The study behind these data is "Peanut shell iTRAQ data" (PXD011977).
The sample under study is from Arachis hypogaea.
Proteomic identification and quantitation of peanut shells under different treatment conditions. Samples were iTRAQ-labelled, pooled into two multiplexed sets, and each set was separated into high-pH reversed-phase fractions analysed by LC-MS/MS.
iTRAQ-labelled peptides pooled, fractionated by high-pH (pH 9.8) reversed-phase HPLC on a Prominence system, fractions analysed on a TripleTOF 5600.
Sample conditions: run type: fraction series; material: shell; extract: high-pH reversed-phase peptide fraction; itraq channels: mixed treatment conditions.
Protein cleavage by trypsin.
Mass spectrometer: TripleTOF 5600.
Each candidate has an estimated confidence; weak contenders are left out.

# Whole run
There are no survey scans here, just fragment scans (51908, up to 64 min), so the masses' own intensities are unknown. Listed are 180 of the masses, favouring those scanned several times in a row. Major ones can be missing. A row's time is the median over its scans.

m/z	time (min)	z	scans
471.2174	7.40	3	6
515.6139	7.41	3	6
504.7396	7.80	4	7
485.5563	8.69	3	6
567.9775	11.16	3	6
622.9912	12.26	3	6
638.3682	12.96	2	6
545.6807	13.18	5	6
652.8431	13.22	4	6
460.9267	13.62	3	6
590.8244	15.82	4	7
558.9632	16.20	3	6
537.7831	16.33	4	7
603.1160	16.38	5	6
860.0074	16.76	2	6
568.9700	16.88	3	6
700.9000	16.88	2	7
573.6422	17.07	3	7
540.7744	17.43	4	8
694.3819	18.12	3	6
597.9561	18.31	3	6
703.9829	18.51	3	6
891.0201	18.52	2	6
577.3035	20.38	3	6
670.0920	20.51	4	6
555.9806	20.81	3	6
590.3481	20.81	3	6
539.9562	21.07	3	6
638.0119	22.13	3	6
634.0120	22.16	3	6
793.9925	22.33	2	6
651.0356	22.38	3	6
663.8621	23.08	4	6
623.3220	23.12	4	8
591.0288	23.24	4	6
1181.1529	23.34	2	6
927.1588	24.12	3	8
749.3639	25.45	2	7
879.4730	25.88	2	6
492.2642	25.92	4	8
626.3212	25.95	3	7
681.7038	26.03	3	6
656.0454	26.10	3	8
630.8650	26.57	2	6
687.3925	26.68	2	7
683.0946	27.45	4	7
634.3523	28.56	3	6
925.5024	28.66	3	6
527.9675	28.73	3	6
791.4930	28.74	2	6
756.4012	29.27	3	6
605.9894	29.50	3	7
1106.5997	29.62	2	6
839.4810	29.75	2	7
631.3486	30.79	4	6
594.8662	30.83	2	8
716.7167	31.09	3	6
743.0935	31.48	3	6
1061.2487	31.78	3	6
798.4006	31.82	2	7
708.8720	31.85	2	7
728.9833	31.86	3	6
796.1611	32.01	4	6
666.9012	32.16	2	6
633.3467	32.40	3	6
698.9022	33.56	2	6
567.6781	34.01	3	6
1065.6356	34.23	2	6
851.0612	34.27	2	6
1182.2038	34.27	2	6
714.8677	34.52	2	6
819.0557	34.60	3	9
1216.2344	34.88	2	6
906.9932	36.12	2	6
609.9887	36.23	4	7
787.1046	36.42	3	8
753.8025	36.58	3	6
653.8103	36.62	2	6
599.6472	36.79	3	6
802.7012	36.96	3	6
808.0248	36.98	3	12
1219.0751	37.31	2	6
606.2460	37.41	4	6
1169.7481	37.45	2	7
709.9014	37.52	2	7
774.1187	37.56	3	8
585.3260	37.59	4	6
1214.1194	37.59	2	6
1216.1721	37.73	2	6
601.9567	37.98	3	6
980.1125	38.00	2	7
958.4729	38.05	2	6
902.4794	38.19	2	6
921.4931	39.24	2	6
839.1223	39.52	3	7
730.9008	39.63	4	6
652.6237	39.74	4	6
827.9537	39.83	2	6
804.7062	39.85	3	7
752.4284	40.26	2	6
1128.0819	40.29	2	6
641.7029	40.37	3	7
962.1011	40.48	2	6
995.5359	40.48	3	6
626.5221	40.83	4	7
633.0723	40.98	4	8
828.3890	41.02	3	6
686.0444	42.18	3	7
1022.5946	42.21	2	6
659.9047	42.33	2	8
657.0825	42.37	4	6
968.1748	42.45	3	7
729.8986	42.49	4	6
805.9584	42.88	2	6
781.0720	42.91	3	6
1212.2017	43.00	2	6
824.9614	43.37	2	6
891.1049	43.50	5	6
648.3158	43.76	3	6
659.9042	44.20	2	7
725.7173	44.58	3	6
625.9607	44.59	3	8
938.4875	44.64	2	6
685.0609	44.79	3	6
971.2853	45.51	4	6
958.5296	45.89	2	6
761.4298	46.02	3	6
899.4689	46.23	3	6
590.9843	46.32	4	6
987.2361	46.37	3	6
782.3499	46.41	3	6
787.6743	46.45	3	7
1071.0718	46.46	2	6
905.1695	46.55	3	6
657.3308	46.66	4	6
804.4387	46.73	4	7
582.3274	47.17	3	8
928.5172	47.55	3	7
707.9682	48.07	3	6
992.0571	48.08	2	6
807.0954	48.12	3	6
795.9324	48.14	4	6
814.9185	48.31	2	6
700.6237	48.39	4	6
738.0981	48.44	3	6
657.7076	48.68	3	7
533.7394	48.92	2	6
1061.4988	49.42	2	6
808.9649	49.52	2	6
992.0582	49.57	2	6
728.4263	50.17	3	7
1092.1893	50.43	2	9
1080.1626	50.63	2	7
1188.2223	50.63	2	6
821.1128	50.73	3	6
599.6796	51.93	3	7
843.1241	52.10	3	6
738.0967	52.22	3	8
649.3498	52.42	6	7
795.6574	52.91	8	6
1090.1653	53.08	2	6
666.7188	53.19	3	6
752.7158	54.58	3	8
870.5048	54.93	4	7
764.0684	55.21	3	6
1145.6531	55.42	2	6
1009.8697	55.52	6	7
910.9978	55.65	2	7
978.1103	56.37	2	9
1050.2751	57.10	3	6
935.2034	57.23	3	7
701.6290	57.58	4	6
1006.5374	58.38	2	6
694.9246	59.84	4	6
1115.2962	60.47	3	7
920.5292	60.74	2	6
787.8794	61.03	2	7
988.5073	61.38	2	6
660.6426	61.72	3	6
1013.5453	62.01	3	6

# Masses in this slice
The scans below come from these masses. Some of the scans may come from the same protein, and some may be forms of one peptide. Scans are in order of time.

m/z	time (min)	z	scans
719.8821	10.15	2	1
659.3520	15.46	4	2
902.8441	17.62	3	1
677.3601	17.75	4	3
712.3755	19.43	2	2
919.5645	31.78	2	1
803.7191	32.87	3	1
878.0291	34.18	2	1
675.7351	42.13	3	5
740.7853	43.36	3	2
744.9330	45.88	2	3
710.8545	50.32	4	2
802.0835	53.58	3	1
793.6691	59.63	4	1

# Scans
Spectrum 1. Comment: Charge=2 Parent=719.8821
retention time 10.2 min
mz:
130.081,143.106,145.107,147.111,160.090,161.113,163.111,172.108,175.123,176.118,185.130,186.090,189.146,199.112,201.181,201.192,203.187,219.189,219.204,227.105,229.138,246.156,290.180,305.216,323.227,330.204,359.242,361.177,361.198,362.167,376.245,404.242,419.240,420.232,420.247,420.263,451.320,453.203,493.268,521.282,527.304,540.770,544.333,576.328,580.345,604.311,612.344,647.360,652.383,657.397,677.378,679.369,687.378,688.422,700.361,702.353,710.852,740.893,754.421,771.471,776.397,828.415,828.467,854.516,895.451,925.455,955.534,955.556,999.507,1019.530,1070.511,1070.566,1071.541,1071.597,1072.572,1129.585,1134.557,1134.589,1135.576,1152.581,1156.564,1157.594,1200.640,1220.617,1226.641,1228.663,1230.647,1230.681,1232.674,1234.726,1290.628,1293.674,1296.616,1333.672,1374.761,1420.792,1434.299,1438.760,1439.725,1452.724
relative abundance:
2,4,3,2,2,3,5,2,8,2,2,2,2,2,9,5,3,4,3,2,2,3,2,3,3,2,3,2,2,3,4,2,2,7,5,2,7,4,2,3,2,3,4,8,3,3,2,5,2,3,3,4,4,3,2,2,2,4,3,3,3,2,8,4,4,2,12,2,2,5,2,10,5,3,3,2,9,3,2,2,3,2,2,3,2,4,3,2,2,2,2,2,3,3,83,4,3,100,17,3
Best match: (itraq8)-DTM(ox)NINALAR, 0.90
From: Lipoxygenase (Ahy_A09g045482, A0A445BMH6)
Explained peaks:
y2 246.156
y3 359.242
b1 420.247
b2 521.282
y6 657.397
y7-NH3 754.421
b5 895.451
y9-CH4SO 955.534
y9 1019.530
precursor 1438.760

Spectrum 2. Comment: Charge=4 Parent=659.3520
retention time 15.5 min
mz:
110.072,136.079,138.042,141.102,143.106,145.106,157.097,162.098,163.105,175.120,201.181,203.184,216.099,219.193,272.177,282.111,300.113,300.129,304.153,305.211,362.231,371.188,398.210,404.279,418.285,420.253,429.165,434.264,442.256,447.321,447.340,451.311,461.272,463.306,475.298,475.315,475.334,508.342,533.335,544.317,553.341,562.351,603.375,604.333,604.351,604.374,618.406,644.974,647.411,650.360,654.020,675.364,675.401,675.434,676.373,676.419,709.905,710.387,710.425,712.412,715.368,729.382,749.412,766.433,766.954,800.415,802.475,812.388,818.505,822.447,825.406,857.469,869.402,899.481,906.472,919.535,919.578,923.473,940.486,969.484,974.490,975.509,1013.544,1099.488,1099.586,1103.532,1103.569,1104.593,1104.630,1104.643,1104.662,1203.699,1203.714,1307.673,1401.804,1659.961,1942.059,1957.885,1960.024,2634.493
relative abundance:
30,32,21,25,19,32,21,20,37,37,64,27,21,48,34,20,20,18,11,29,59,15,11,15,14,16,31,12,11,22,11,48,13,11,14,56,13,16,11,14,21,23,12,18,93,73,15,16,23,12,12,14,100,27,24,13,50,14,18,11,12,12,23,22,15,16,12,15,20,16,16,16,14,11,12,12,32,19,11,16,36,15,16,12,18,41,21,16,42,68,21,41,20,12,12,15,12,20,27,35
Best match: (itraq8)-GIEAPSDELTNVGQTNK(itraq8)PR, 0.99
From: Golgin-84 (Ahy_A05g023250, A0A445D2T1)
Explained peaks:
y1 175.120
y2 272.177
tag ion 305.211
b1 362.231
internal PSDE 429.165
a2 447.321
b2 475.315
y7-NH3 2+ 544.317
b3 604.351
y15 3+ 654.020
b4 675.401
y10 2+ 709.905
y11 2+ 766.433
y4 818.505
y12-NH3 2+ 822.447
y5 919.578
y14-NH3 2+ 923.473
b8 1103.569
y7 1104.643
y8 1203.714
y15-H2O 1942.059
y15 1960.024

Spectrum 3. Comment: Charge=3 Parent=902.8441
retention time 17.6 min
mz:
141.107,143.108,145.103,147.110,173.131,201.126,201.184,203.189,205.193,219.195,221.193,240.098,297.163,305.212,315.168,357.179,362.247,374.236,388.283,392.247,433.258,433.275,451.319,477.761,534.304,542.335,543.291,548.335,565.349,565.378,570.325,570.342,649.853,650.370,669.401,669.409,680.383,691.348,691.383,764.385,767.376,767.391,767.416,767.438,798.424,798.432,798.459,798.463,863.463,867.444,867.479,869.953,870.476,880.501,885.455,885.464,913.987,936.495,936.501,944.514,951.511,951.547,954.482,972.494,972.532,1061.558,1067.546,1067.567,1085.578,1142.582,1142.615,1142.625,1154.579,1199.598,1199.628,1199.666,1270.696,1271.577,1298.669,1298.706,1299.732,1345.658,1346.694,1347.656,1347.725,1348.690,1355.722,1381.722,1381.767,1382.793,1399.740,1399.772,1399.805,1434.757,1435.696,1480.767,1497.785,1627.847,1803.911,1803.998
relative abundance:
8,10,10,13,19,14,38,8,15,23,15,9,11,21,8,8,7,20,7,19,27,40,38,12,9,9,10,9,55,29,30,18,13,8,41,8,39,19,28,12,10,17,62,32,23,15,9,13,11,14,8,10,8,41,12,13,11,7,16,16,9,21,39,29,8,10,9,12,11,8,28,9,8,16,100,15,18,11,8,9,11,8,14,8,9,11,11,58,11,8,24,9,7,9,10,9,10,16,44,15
Best match: (itraq8)-QHVESSLGGVTVEEAISNNK(itraq8), 0.99
From: Lipoxygenase (Ahy_A09g045482, A0A445BMH6) (or a close relative)
Explained peaks:
tag ion 305.212
b1 433.275
y1 451.319
a2 542.335
b7 2+ 543.291
y2-NH3 548.335
y2 565.349
b2 570.325
b10 2+ 649.853
b3 669.401
b11-H2O 2+ 691.383
b4 798.432
b5-H2O 867.479
b14-H2O 2+ 869.953
b5 885.464
b6-H2O 954.482
b6 972.494
b7-H2O 1067.567
b7 1085.578
b8 1142.615
b9 1199.628
a10 1270.696
b10 1298.706
b11-H2O 1381.722
b11 1399.740
b12-H2O 1480.767
b13 1627.847
y15-H2O 1803.998

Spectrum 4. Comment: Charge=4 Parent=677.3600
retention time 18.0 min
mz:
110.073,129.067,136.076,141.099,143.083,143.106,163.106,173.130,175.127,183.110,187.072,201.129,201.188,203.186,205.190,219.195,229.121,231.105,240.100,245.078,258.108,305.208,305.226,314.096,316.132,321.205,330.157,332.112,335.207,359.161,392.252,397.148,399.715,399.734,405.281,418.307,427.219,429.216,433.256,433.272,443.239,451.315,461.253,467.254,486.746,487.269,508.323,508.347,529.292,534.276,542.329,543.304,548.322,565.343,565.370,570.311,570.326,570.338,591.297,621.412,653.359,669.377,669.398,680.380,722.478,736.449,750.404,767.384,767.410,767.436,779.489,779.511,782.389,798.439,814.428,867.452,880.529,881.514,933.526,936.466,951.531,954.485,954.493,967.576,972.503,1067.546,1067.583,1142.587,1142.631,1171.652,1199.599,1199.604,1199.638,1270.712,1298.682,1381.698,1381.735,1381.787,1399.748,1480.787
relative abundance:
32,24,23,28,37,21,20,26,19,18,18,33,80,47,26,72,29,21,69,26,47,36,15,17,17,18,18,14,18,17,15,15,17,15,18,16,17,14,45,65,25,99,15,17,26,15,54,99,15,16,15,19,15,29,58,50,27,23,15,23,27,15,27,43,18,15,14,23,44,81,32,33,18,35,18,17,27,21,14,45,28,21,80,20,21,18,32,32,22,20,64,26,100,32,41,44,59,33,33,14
Same neutral mass as scan 3, in a different charge state and at about the same time. Recurring here: that scan's b4, b6, b7 2+, b8, b9, b10, b11 and y1.
Best match: (itraq8)-QHVESSLGGVTVEEAISNNK(itraq8), 0.99
From: Lipoxygenase (Ahy_A09g045482, A0A445BMH6) (or a close relative)
Explained peaks:
H immonium 110.073
b3 2+ 335.207
a1 405.281
b1 433.272
b5 2+ 443.239
y1 451.315
a2 542.329
b7 2+ 543.304
y2 565.370
b2 570.326
b3 669.398
b4 798.439
b13 2+ 814.428
b5-H2O 867.452
y6-NH3 933.526
b6-H2O 954.493
b6 972.503
b7-H2O 1067.583
b8 1142.631
b9 1199.638
a10 1270.712
b10 1298.682
b11-H2O 1381.735
b11 1399.748
b12-H2O 1480.787

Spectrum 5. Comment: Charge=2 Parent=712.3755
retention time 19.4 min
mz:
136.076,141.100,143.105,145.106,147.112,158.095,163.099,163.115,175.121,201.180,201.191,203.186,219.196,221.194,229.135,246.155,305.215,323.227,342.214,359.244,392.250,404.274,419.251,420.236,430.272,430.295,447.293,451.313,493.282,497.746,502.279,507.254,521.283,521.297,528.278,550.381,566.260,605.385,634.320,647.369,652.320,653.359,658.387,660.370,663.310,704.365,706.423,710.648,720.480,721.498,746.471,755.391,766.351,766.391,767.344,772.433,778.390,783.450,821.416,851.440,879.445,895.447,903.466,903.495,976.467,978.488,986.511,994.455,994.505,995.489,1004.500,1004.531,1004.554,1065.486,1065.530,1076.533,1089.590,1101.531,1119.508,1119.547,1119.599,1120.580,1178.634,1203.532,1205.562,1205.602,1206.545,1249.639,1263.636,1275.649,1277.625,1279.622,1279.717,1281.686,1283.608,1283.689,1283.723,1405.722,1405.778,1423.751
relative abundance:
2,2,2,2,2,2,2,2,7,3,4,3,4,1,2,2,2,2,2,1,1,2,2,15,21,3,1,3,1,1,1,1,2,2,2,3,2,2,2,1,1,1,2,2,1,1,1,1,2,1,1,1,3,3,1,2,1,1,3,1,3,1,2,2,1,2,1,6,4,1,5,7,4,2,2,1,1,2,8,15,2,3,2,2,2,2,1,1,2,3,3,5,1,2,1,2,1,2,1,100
Compared with scan 1, the neutral mass is about 15.01 Da lighter. Recurring here: scan 1's b1, b2, y2 and y3. Moved by the same mass: that scan's y9 to 1004.531.
Best match: (itraq8)-DTMNIN(deam)ALAR, 0.99
From: Lipoxygenase (Ahy_A09g045482, A0A445BMH6)
Explained peaks:
y1-NH3 158.095
y1 175.121
y2 246.155
tag ion 305.215
y3-NH3 342.214
y3 359.244
a1 392.250
b1 420.236
y4 430.272
b2 521.283
y5-NH3 528.278
b3-H2O 634.320
b3 652.320
y6 658.387
y7-NH3 755.391
y7 772.433
b5 879.445
y8 903.466
b6-H2O 976.467
y9-H2O 986.511
y9 1004.531
b7 1065.530
b9 1249.639
precursor 1423.751

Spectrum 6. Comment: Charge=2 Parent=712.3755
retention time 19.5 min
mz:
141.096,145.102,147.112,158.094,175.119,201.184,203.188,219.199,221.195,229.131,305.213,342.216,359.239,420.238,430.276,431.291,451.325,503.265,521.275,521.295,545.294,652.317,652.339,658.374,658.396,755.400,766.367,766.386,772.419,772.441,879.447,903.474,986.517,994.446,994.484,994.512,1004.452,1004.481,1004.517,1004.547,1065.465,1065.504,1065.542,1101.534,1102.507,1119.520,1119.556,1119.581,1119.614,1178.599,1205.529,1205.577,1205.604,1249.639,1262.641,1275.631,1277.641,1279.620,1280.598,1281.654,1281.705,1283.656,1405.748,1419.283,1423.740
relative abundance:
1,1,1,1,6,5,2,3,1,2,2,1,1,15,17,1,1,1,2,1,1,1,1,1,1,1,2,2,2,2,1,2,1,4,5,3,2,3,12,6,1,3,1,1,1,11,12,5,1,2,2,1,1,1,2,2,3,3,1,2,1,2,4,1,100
Same precursor as scan 5 and at about the same time. Shared peaks include scan 5's b9, y1, y3, y4, y6, y7, y8 and y9.
Best match: (itraq8)-DTMNIN(deam)ALAR, 0.99
From: Lipoxygenase (Ahy_A09g045482, A0A445BMH6)
Explained peaks:
y1-NH3 158.094
y1 175.119
y2-NH3 229.131
tag ion 305.213
y3-NH3 342.216
y3 359.239
b1 420.238
y4 430.276
b2 521.295
y5 545.294
b3 652.317
y6 658.396
y7-NH3 755.400
b4 766.367
y7 772.441
b5 879.447
y8 903.474
y9-H2O 986.517
b6 994.484
y9 1004.517
b7 1065.504
b8 1178.599
b9 1249.639
precursor 1423.740

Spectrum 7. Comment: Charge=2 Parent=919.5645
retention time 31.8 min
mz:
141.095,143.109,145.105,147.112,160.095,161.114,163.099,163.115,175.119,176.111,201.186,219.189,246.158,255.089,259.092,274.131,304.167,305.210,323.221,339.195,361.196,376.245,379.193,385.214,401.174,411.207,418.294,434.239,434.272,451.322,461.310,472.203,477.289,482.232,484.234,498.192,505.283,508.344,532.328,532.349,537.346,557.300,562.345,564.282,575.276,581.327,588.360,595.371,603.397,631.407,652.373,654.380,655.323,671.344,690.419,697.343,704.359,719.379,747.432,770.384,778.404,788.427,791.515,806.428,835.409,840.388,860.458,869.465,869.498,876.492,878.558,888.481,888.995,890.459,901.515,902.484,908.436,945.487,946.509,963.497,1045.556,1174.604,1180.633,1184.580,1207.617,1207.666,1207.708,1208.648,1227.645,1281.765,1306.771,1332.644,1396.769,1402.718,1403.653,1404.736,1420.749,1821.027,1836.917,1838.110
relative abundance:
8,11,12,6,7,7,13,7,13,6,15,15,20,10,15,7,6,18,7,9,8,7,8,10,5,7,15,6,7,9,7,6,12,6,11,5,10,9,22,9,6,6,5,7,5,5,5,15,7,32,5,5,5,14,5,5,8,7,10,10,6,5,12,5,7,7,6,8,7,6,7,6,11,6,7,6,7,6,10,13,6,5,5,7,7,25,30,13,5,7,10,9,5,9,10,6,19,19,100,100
Best match: (itraq8)-LNVPLQVVNPVDAR, 0.80
From: Folylpolyglutamate synthase (Ahy_A03g011408, A0A445DQM0), if the peptide is right
Explained peaks:
y1 175.119
y2 246.158
tag ion 305.210
b1 418.294
b2 532.349
y5 557.300
b3 631.407
y6 671.344
y8 869.498
y11 1207.666
b9 1281.765
y12 1306.771

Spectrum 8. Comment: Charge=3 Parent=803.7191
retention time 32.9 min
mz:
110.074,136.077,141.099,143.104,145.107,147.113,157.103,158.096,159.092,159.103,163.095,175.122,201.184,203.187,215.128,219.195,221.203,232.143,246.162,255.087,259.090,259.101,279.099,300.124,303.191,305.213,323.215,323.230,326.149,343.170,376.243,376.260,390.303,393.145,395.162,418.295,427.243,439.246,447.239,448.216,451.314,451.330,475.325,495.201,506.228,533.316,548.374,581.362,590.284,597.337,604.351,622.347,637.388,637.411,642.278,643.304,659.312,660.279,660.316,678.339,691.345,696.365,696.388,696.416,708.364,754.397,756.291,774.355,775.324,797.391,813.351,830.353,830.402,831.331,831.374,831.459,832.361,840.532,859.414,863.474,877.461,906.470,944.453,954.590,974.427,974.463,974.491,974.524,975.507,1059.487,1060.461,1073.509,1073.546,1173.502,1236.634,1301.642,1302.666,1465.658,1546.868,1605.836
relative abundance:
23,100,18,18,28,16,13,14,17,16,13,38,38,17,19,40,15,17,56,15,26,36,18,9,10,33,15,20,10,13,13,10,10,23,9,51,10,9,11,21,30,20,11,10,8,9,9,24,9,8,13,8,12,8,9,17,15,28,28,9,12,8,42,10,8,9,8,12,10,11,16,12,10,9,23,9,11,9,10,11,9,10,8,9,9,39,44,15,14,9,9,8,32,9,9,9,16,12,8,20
Best match: (itraq8)-IYDYDVYNDLGN(deam)PDSNAR, 0.85 or (itraq8)-IYDYDVYNDLGNPDSN(deam)AR, 0.15
The doubt is over which residue is modified.
From: Lipoxygenase (Ahy_A09g045482, A0A445BMH6)
Explained peaks for the leading candidate:
Y immonium 136.077
y1-NH3 158.096
y1 175.122
y2 246.162
tag ion 305.213
y3-NH3 343.170
a1 390.303
internal YND 393.145
b1 418.295
y4 447.239
internal YNDL 506.228
b2 581.362
y6-NH3 642.278
y6 659.312
y12-NH3 2+ 660.279
b3 696.388
y7 774.355
y8-H2O 813.351
y8 831.374
y9 944.453
b5 974.491
y10 1059.487
b6 1073.546
y11 1173.502
b7 1236.634
b9 1465.658

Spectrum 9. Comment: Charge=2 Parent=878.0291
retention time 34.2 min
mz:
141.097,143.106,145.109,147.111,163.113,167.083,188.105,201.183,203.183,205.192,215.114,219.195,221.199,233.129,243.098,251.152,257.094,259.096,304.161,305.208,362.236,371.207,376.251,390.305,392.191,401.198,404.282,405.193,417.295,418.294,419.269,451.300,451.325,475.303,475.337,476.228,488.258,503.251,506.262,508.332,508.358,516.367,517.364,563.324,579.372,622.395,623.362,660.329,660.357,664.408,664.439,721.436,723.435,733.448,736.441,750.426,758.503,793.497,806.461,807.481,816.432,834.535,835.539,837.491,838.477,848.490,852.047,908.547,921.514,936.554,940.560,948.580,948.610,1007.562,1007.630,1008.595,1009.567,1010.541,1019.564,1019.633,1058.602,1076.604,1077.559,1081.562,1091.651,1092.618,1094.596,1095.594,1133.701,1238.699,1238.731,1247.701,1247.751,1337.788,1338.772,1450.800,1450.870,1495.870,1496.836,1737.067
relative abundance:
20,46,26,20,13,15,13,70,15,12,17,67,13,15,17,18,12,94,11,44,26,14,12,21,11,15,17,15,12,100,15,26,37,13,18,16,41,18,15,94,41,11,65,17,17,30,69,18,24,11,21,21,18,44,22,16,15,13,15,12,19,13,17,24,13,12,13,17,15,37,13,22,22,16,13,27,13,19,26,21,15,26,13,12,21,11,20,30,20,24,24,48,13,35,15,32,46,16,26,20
Best match: (itraq8)-IVFGLNALN(deam)GK(itraq8), 0.99
From: Heparanase-like protein (Ahy_A03g013414, A0A445DVD3)
Explained peaks:
a1 390.305
b1 418.294
y1 451.325
y2 508.332
b2 517.364
y3 623.362
b3 664.439
y4 736.441
y5 807.481
b5 834.535
y6 921.514
b6 948.580
b7 1019.633
y8 1091.651
y9 1238.699
b9 1247.751
y10 1337.788

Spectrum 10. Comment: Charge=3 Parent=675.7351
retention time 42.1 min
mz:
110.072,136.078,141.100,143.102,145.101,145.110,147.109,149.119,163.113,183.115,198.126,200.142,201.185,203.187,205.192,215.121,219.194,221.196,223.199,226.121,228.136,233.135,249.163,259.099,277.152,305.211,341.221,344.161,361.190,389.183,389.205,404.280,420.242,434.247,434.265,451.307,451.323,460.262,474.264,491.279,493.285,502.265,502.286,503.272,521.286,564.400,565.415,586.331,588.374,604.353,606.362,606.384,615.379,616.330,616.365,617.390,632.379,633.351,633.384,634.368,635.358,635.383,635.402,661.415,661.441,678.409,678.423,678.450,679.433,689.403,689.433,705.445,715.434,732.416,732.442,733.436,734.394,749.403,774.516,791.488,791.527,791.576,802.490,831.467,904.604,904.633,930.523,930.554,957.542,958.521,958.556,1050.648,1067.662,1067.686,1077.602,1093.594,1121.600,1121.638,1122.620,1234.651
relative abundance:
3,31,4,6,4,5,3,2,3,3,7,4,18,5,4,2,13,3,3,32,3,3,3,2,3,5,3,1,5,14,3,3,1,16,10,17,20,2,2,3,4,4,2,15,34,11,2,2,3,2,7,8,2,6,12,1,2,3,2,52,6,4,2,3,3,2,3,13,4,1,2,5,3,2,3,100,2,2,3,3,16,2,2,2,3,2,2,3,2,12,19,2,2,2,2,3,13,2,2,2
Best match: (itraq8)-ESIVPQYILNLK(itraq8), 0.99
From: Galactokinase (Ahy_A01g001101, A0A445EM30)
Explained peaks:
Y immonium 136.078
internal LN 228.136
internal YI 277.152
tag ion 305.211
internal PQY 389.183
b1 434.247
y1 451.323
a2 493.285
internal PQYI 502.265
b2-H2O 503.272
b2 521.286
y2 564.400
a3 606.384
b3-H2O 616.365
b3 634.368
y3-NH3 661.415
y3 678.450
a4 705.445
b4-H2O 715.434
b4 733.436
y4-NH3 774.516
y4 791.527
y5 904.604
a6 930.554
b6 958.556
y6-NH3 1050.648
y6 1067.686
b7 1121.600

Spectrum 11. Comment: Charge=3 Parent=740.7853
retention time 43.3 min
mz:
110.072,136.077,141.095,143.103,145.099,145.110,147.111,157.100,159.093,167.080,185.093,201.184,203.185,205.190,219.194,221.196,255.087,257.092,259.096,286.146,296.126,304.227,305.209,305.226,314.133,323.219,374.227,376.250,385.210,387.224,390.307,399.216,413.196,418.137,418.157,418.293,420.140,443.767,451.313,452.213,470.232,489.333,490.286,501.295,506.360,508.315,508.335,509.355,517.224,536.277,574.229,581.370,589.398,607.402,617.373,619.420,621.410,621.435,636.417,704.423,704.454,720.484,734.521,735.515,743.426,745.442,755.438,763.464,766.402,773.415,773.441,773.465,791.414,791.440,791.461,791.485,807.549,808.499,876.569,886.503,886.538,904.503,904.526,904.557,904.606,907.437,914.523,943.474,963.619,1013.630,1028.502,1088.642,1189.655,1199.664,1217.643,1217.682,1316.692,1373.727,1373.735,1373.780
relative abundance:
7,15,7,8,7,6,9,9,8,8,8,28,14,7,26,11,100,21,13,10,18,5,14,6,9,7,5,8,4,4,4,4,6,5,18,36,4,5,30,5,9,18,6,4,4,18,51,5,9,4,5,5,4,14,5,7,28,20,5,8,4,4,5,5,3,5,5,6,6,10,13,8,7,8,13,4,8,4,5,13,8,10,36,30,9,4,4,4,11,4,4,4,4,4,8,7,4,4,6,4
Best match: (itraq8)-LAQSSLPSEVGLIIGK(itraq8), 0.99
From: Protein odr-4 homolog (Ahy_A07g036685, A0A445CGQ3)
Explained peaks:
tag ion 305.209
internal PSE 314.133
internal SSLP 385.210
a1 390.307
b1 418.293
y1 451.313
b2 489.333
y2 508.335
a3 589.398
y3 621.435
b4 704.423
y4 734.521
a5 763.464
b5-H2O 773.441
b5 791.461
b6-H2O 886.538
b6 904.526
y6 904.606
b8 1088.642
b9-H2O 1199.664
b9 1217.682
b11 1373.780

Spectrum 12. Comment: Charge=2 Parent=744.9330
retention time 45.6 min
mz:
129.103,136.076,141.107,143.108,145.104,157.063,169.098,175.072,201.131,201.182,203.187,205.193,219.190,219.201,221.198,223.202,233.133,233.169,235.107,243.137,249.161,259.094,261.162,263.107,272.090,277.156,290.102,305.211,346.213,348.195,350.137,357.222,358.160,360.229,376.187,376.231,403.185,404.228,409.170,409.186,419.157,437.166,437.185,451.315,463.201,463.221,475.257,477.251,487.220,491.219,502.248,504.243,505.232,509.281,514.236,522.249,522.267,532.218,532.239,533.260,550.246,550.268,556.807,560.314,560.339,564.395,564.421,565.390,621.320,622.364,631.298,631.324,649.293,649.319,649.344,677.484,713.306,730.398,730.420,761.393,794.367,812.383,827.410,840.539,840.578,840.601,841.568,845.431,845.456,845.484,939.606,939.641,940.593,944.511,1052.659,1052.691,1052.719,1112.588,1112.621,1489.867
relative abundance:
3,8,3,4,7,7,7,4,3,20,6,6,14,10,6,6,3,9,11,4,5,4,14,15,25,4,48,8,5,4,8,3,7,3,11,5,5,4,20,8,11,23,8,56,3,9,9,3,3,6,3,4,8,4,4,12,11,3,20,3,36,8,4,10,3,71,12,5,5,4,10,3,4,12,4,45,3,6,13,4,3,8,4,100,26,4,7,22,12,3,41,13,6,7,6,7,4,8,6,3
Best match: SSDFLVYILK(itraq8), 0.99
From: Lipoxygenase (Ahy_A09g045482, A0A445BMH6)
Explained peaks:
Y immonium 136.076
b2-H2O 157.063
b2 175.072
internal YI-CO 249.161
b3-H2O 272.090
internal YI 277.156
b3 290.102
tag ion 305.211
internal FLV 360.229
internal DFL 376.187
a4 409.170
b4-H2O 419.157
b4 437.166
y1 451.315
a5 522.249
b5-H2O 532.239
b5 550.246
y2 564.395
a6 621.320
b6-H2O 631.298
b6 649.319
y3 677.484
b7-H2O 794.367
b7 812.383
y4 840.539
y5 939.606
y6 1052.691

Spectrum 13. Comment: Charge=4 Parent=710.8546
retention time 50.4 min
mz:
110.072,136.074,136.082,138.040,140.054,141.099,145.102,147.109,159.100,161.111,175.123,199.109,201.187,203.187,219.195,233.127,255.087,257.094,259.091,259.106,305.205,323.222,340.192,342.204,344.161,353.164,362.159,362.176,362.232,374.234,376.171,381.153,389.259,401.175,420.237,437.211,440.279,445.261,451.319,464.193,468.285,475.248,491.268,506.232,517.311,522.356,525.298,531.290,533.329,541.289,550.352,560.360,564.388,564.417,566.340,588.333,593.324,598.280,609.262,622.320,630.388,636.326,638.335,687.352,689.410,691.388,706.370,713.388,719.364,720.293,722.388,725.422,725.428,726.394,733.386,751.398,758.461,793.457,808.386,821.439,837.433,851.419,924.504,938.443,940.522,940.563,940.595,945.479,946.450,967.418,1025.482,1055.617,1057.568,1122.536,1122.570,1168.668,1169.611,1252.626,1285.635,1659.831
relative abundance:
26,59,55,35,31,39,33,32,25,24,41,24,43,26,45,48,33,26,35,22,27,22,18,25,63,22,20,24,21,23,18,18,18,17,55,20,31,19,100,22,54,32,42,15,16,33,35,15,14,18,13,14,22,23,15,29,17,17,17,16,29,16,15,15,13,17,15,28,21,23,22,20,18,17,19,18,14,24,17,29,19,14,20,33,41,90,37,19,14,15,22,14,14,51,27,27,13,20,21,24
Best match: (itraq8)-YGPAQM(ox)PYTLLYPSSEEGLTFR, 0.90
From: Lipoxygenase (Ahy_A09g045482, A0A445BMH6)
Explained peaks:
Y immonium 136.074
a1 440.279
b1 468.285
b2 525.298
precursor-H2O 4+ 706.370
y6 722.388
b5 821.439
y7 851.419
y8 938.443
y9 1025.482
y10 1122.536

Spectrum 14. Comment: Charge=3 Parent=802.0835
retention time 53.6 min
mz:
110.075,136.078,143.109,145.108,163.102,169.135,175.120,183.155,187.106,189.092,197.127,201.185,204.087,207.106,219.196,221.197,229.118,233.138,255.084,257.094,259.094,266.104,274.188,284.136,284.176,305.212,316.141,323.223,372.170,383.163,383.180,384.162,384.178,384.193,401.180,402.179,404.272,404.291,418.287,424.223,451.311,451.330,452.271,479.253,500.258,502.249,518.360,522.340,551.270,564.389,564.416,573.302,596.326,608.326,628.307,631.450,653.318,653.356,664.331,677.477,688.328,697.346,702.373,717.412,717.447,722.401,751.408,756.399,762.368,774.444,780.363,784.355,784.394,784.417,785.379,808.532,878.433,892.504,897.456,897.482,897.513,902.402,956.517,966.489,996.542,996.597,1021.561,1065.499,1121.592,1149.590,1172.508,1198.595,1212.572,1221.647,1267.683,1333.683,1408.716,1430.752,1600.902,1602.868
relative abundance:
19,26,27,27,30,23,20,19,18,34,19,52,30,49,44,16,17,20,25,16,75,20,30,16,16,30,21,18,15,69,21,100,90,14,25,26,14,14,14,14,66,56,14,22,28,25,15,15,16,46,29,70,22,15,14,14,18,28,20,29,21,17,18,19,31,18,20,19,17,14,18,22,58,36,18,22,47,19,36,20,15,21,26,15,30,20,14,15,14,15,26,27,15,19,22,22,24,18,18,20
Best match: (itraq8)-GSFGMIVPVFYDVDPSDVR, 0.90
From: ADP-ribosyl cyclase/cyclic ADP-ribose hydrolase (Ahy_B05g078036, A0A444Z671)
Explained peaks:
Y immonium 136.078
y1 175.120
y2 274.188
tag ion 305.212
y5 573.302
b3 596.326
b4 653.356
y6 688.328
a5 756.399
b5 784.394
b6 897.482
b7 996.542
y9 1065.499
y10 1212.572

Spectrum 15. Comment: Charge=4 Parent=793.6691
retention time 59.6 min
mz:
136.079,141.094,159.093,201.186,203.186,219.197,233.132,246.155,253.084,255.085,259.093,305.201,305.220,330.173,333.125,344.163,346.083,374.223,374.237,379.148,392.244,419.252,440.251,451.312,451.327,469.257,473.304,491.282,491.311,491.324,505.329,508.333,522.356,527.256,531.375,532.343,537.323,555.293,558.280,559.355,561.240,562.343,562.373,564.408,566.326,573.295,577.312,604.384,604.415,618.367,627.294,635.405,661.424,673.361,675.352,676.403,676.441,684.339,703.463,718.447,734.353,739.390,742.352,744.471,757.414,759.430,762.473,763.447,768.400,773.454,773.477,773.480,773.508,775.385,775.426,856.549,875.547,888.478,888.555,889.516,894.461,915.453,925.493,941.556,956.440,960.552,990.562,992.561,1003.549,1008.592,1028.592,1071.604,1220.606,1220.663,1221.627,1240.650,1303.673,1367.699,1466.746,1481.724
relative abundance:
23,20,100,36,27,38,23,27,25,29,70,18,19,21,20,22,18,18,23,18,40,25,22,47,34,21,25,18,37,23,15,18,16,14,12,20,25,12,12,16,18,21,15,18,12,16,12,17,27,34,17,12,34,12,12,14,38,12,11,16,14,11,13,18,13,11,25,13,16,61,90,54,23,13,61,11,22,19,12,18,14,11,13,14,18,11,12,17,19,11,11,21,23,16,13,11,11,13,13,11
Best match: (itraq8)-SVIGTIDDDFVC(cam)ATLDWWPPQK(itraq8), 0.99
From: Heparanase-like protein (Ahy_A03g013414, A0A445DVD3)
Explained peaks:
W immonium 159.093
b1 392.244
y1 451.312
b2-H2O 473.304
b2 491.311
y2-NH3 562.343
b4 661.424
y3 676.441
b5 762.473
y4 773.480
b6 875.547
y12-NH3 2+ 894.461
b7 990.562
b10 1367.699
b11 1466.746

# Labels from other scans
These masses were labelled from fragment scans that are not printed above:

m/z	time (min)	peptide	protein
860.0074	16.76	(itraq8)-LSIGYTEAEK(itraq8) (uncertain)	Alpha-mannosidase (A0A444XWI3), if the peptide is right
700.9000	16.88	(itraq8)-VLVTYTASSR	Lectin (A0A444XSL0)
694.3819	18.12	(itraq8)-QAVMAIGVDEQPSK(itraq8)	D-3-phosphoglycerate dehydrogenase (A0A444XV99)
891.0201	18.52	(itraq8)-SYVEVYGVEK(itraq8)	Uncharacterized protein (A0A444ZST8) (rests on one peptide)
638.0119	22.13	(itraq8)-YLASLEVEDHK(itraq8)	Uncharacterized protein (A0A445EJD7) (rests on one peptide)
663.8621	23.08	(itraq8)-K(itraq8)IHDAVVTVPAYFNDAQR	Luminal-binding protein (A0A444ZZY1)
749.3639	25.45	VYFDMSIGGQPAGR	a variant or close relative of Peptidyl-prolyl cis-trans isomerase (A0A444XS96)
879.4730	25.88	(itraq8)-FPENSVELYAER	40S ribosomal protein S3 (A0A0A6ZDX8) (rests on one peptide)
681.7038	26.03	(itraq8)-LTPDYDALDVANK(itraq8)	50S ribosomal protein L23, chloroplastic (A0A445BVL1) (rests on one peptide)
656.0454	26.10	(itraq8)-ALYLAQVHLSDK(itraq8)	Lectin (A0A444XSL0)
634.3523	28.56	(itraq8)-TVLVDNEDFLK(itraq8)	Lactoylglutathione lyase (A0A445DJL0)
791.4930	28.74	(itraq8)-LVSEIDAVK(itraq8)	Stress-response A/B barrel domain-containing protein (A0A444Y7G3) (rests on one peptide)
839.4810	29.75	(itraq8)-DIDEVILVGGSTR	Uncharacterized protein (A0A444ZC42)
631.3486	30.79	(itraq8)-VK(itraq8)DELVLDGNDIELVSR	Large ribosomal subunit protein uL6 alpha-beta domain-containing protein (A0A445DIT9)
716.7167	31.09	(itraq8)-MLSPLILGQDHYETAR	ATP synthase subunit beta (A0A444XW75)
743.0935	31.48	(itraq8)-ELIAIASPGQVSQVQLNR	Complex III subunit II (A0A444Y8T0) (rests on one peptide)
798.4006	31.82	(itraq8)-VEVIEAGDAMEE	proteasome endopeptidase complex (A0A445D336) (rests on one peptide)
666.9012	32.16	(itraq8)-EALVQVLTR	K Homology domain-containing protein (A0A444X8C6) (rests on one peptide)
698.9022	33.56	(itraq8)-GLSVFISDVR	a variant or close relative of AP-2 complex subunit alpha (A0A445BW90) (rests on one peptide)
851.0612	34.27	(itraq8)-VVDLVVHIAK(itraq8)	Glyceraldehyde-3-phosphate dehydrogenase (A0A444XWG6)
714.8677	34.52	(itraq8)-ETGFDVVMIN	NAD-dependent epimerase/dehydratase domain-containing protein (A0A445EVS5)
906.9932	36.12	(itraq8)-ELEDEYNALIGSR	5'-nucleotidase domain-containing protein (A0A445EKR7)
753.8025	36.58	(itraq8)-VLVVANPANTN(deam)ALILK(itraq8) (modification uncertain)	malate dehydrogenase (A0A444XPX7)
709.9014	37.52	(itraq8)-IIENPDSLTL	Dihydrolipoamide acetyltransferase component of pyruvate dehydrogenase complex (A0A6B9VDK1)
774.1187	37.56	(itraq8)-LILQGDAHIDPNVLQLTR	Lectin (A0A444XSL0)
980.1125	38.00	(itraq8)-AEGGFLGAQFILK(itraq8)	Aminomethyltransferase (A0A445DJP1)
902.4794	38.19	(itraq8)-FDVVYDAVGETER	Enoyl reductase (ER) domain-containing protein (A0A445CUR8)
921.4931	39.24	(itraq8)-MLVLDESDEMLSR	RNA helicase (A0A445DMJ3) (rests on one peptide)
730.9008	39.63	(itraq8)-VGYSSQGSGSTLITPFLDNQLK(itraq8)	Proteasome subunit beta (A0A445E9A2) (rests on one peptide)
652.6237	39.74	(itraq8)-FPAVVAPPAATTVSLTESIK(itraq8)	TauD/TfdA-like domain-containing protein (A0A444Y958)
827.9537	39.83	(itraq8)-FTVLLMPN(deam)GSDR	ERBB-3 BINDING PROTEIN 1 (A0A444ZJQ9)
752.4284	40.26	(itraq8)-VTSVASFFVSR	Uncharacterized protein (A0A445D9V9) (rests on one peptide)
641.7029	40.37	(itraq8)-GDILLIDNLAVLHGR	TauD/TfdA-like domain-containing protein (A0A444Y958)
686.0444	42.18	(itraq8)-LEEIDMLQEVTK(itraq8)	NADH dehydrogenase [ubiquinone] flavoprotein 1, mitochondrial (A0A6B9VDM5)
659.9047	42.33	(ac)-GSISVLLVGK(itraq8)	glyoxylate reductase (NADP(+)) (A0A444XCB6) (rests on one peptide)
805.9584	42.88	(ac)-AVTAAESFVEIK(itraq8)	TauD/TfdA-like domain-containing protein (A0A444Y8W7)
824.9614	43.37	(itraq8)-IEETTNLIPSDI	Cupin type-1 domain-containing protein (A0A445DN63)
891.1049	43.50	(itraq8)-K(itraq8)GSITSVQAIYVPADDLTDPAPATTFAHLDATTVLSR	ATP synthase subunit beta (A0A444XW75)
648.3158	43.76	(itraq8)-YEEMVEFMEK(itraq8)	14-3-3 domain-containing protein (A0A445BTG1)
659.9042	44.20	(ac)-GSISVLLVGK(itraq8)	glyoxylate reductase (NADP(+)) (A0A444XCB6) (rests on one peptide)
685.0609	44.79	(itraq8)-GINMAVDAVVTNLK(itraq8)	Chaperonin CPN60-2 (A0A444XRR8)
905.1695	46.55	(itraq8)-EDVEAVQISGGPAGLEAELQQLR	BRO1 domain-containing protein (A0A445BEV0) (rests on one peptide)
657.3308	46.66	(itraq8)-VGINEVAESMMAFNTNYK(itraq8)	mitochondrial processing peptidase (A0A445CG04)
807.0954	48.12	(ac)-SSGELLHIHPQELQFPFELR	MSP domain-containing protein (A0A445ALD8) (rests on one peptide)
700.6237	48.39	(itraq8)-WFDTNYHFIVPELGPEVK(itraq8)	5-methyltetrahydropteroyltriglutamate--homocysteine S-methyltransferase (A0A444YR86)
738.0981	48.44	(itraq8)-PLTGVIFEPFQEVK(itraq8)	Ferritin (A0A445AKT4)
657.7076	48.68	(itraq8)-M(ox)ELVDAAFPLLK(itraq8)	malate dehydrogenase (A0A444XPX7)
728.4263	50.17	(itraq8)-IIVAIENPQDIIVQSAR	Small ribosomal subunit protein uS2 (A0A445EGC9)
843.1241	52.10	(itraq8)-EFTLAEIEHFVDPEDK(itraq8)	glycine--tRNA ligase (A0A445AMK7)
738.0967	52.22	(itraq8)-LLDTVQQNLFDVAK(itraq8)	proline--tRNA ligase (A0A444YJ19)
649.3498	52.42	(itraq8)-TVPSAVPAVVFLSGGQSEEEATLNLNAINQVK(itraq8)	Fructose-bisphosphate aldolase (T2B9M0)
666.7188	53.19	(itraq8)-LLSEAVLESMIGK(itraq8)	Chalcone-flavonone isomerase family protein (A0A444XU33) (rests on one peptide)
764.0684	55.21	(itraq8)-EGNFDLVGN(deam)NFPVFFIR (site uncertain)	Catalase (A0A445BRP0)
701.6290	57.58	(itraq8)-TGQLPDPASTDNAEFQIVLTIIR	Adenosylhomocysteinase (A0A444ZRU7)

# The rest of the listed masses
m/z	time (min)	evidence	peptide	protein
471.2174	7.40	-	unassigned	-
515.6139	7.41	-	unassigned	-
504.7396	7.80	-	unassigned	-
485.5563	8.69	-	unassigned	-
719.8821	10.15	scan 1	(itraq8)-DTM(ox)NINALAR	Lipoxygenase (A0A445BMH6)
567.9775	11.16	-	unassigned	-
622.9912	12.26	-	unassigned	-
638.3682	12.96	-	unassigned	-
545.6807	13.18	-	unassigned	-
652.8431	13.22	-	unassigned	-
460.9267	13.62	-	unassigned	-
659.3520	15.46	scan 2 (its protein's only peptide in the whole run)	(itraq8)-GIEAPSDELTNVGQTNK(itraq8)PR	Golgin-84 (A0A445D2T1) (rests on one peptide)
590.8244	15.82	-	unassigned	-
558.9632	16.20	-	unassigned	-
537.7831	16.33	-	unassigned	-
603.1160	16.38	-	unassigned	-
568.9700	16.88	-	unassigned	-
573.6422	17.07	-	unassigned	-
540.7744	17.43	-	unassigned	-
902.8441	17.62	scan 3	(itraq8)-QHVESSLGGVTVEEAISNNK(itraq8)	Lipoxygenase (A0A445BMH6) (or a close relative)
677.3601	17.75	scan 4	(itraq8)-QHVESSLGGVTVEEAISNNK(itraq8)	Lipoxygenase (A0A445BMH6) (or a close relative)
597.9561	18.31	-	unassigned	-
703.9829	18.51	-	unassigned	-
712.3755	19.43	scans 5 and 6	(itraq8)-DTMNIN(deam)ALAR	Lipoxygenase (A0A445BMH6)
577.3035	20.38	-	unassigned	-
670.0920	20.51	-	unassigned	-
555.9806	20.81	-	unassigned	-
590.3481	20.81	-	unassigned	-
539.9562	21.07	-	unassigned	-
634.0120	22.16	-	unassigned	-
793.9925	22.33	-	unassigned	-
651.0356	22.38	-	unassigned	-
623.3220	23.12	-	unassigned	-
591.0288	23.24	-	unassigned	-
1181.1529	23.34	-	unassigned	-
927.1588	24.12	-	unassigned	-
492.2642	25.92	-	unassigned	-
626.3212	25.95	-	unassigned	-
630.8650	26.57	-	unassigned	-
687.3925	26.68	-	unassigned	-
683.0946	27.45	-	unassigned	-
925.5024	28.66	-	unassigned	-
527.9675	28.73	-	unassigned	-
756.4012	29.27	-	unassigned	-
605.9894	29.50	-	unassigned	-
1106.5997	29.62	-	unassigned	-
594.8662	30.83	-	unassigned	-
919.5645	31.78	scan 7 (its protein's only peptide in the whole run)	(itraq8)-LNVPLQVVNPVDAR (uncertain)	Folylpolyglutamate synthase (A0A445DQM0), if the peptide is right (rests on one peptide)
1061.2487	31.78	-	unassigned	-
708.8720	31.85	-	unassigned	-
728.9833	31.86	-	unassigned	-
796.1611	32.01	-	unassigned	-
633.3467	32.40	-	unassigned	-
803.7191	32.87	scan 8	(itraq8)-IYDYDVYNDLGN(deam)PDSNAR (site uncertain)	Lipoxygenase (A0A445BMH6)
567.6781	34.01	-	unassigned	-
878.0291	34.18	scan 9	(itraq8)-IVFGLNALN(deam)GK(itraq8)	Heparanase-like protein (A0A445DVD3)
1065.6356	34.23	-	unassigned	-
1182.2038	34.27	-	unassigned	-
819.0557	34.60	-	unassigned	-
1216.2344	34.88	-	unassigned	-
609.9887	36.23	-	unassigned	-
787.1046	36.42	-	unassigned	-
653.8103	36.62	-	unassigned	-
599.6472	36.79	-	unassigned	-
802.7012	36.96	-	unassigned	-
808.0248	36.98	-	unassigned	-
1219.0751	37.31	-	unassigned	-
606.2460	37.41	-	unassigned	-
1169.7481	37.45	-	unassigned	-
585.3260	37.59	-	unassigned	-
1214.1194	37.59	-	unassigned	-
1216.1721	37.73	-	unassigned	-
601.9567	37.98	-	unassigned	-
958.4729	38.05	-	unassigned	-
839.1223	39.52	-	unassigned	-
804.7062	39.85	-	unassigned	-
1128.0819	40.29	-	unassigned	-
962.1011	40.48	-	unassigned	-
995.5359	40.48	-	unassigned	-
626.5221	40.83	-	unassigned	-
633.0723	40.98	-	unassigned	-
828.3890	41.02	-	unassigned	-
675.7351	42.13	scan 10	(itraq8)-ESIVPQYILNLK(itraq8)	Galactokinase (A0A445EM30)
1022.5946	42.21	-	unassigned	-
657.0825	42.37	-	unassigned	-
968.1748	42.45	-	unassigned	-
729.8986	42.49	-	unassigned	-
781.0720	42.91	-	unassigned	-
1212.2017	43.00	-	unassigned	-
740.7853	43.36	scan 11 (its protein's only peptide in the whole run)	(itraq8)-LAQSSLPSEVGLIIGK(itraq8)	Protein odr-4 homolog (A0A445CGQ3) (rests on one peptide)
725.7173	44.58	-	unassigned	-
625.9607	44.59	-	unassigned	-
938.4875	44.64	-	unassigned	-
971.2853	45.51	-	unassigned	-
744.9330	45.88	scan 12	SSDFLVYILK(itraq8)	Lipoxygenase (A0A445BMH6)
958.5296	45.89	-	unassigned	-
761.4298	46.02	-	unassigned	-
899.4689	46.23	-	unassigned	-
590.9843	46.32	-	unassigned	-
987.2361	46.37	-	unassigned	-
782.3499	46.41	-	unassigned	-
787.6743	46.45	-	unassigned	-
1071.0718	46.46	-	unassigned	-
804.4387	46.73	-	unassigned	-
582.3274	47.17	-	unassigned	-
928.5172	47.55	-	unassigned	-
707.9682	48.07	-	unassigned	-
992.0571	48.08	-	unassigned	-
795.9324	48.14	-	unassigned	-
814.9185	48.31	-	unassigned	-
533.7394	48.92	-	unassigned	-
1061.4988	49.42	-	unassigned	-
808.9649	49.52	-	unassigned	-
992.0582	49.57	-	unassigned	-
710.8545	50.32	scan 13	(itraq8)-YGPAQM(ox)PYTLLYPSSEEGLTFR	Lipoxygenase (A0A445BMH6)
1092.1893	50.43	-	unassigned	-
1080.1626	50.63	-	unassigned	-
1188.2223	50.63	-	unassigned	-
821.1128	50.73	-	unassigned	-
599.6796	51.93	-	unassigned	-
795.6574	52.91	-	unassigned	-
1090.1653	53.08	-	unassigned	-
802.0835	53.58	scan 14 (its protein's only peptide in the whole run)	(itraq8)-GSFGMIVPVFYDVDPSDVR	ADP-ribosyl cyclase/cyclic ADP-ribose hydrolase (A0A444Z671) (rests on one peptide)
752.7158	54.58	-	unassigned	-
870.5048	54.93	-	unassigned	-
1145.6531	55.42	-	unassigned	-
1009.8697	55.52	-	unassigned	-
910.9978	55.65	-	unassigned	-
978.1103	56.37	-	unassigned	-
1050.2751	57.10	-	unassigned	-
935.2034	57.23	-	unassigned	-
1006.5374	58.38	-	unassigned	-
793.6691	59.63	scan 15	(itraq8)-SVIGTIDDDFVC(cam)ATLDWWPPQK(itraq8)	Heparanase-like protein (A0A445DVD3)
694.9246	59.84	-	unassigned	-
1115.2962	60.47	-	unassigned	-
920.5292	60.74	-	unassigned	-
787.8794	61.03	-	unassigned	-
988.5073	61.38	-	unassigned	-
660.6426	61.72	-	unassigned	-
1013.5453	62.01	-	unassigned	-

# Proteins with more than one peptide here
- Scans 1, 3, 4, 5, 6, 8, 12 and 13: 5 peptides of Lipoxygenase (Ahy_A09g045482, A0A445BMH6). These scans cover residues 211-228, 279-288, 413-432, 562-571 and 838-859 of its 867 residues. 1 of the peptides could also come from a close relative.
- Scans 9 and 15: 2 peptides of Heparanase-like protein (Ahy_A03g013414, A0A445DVD3). These scans cover residues 40-61 and 154-164 of its 534 residues.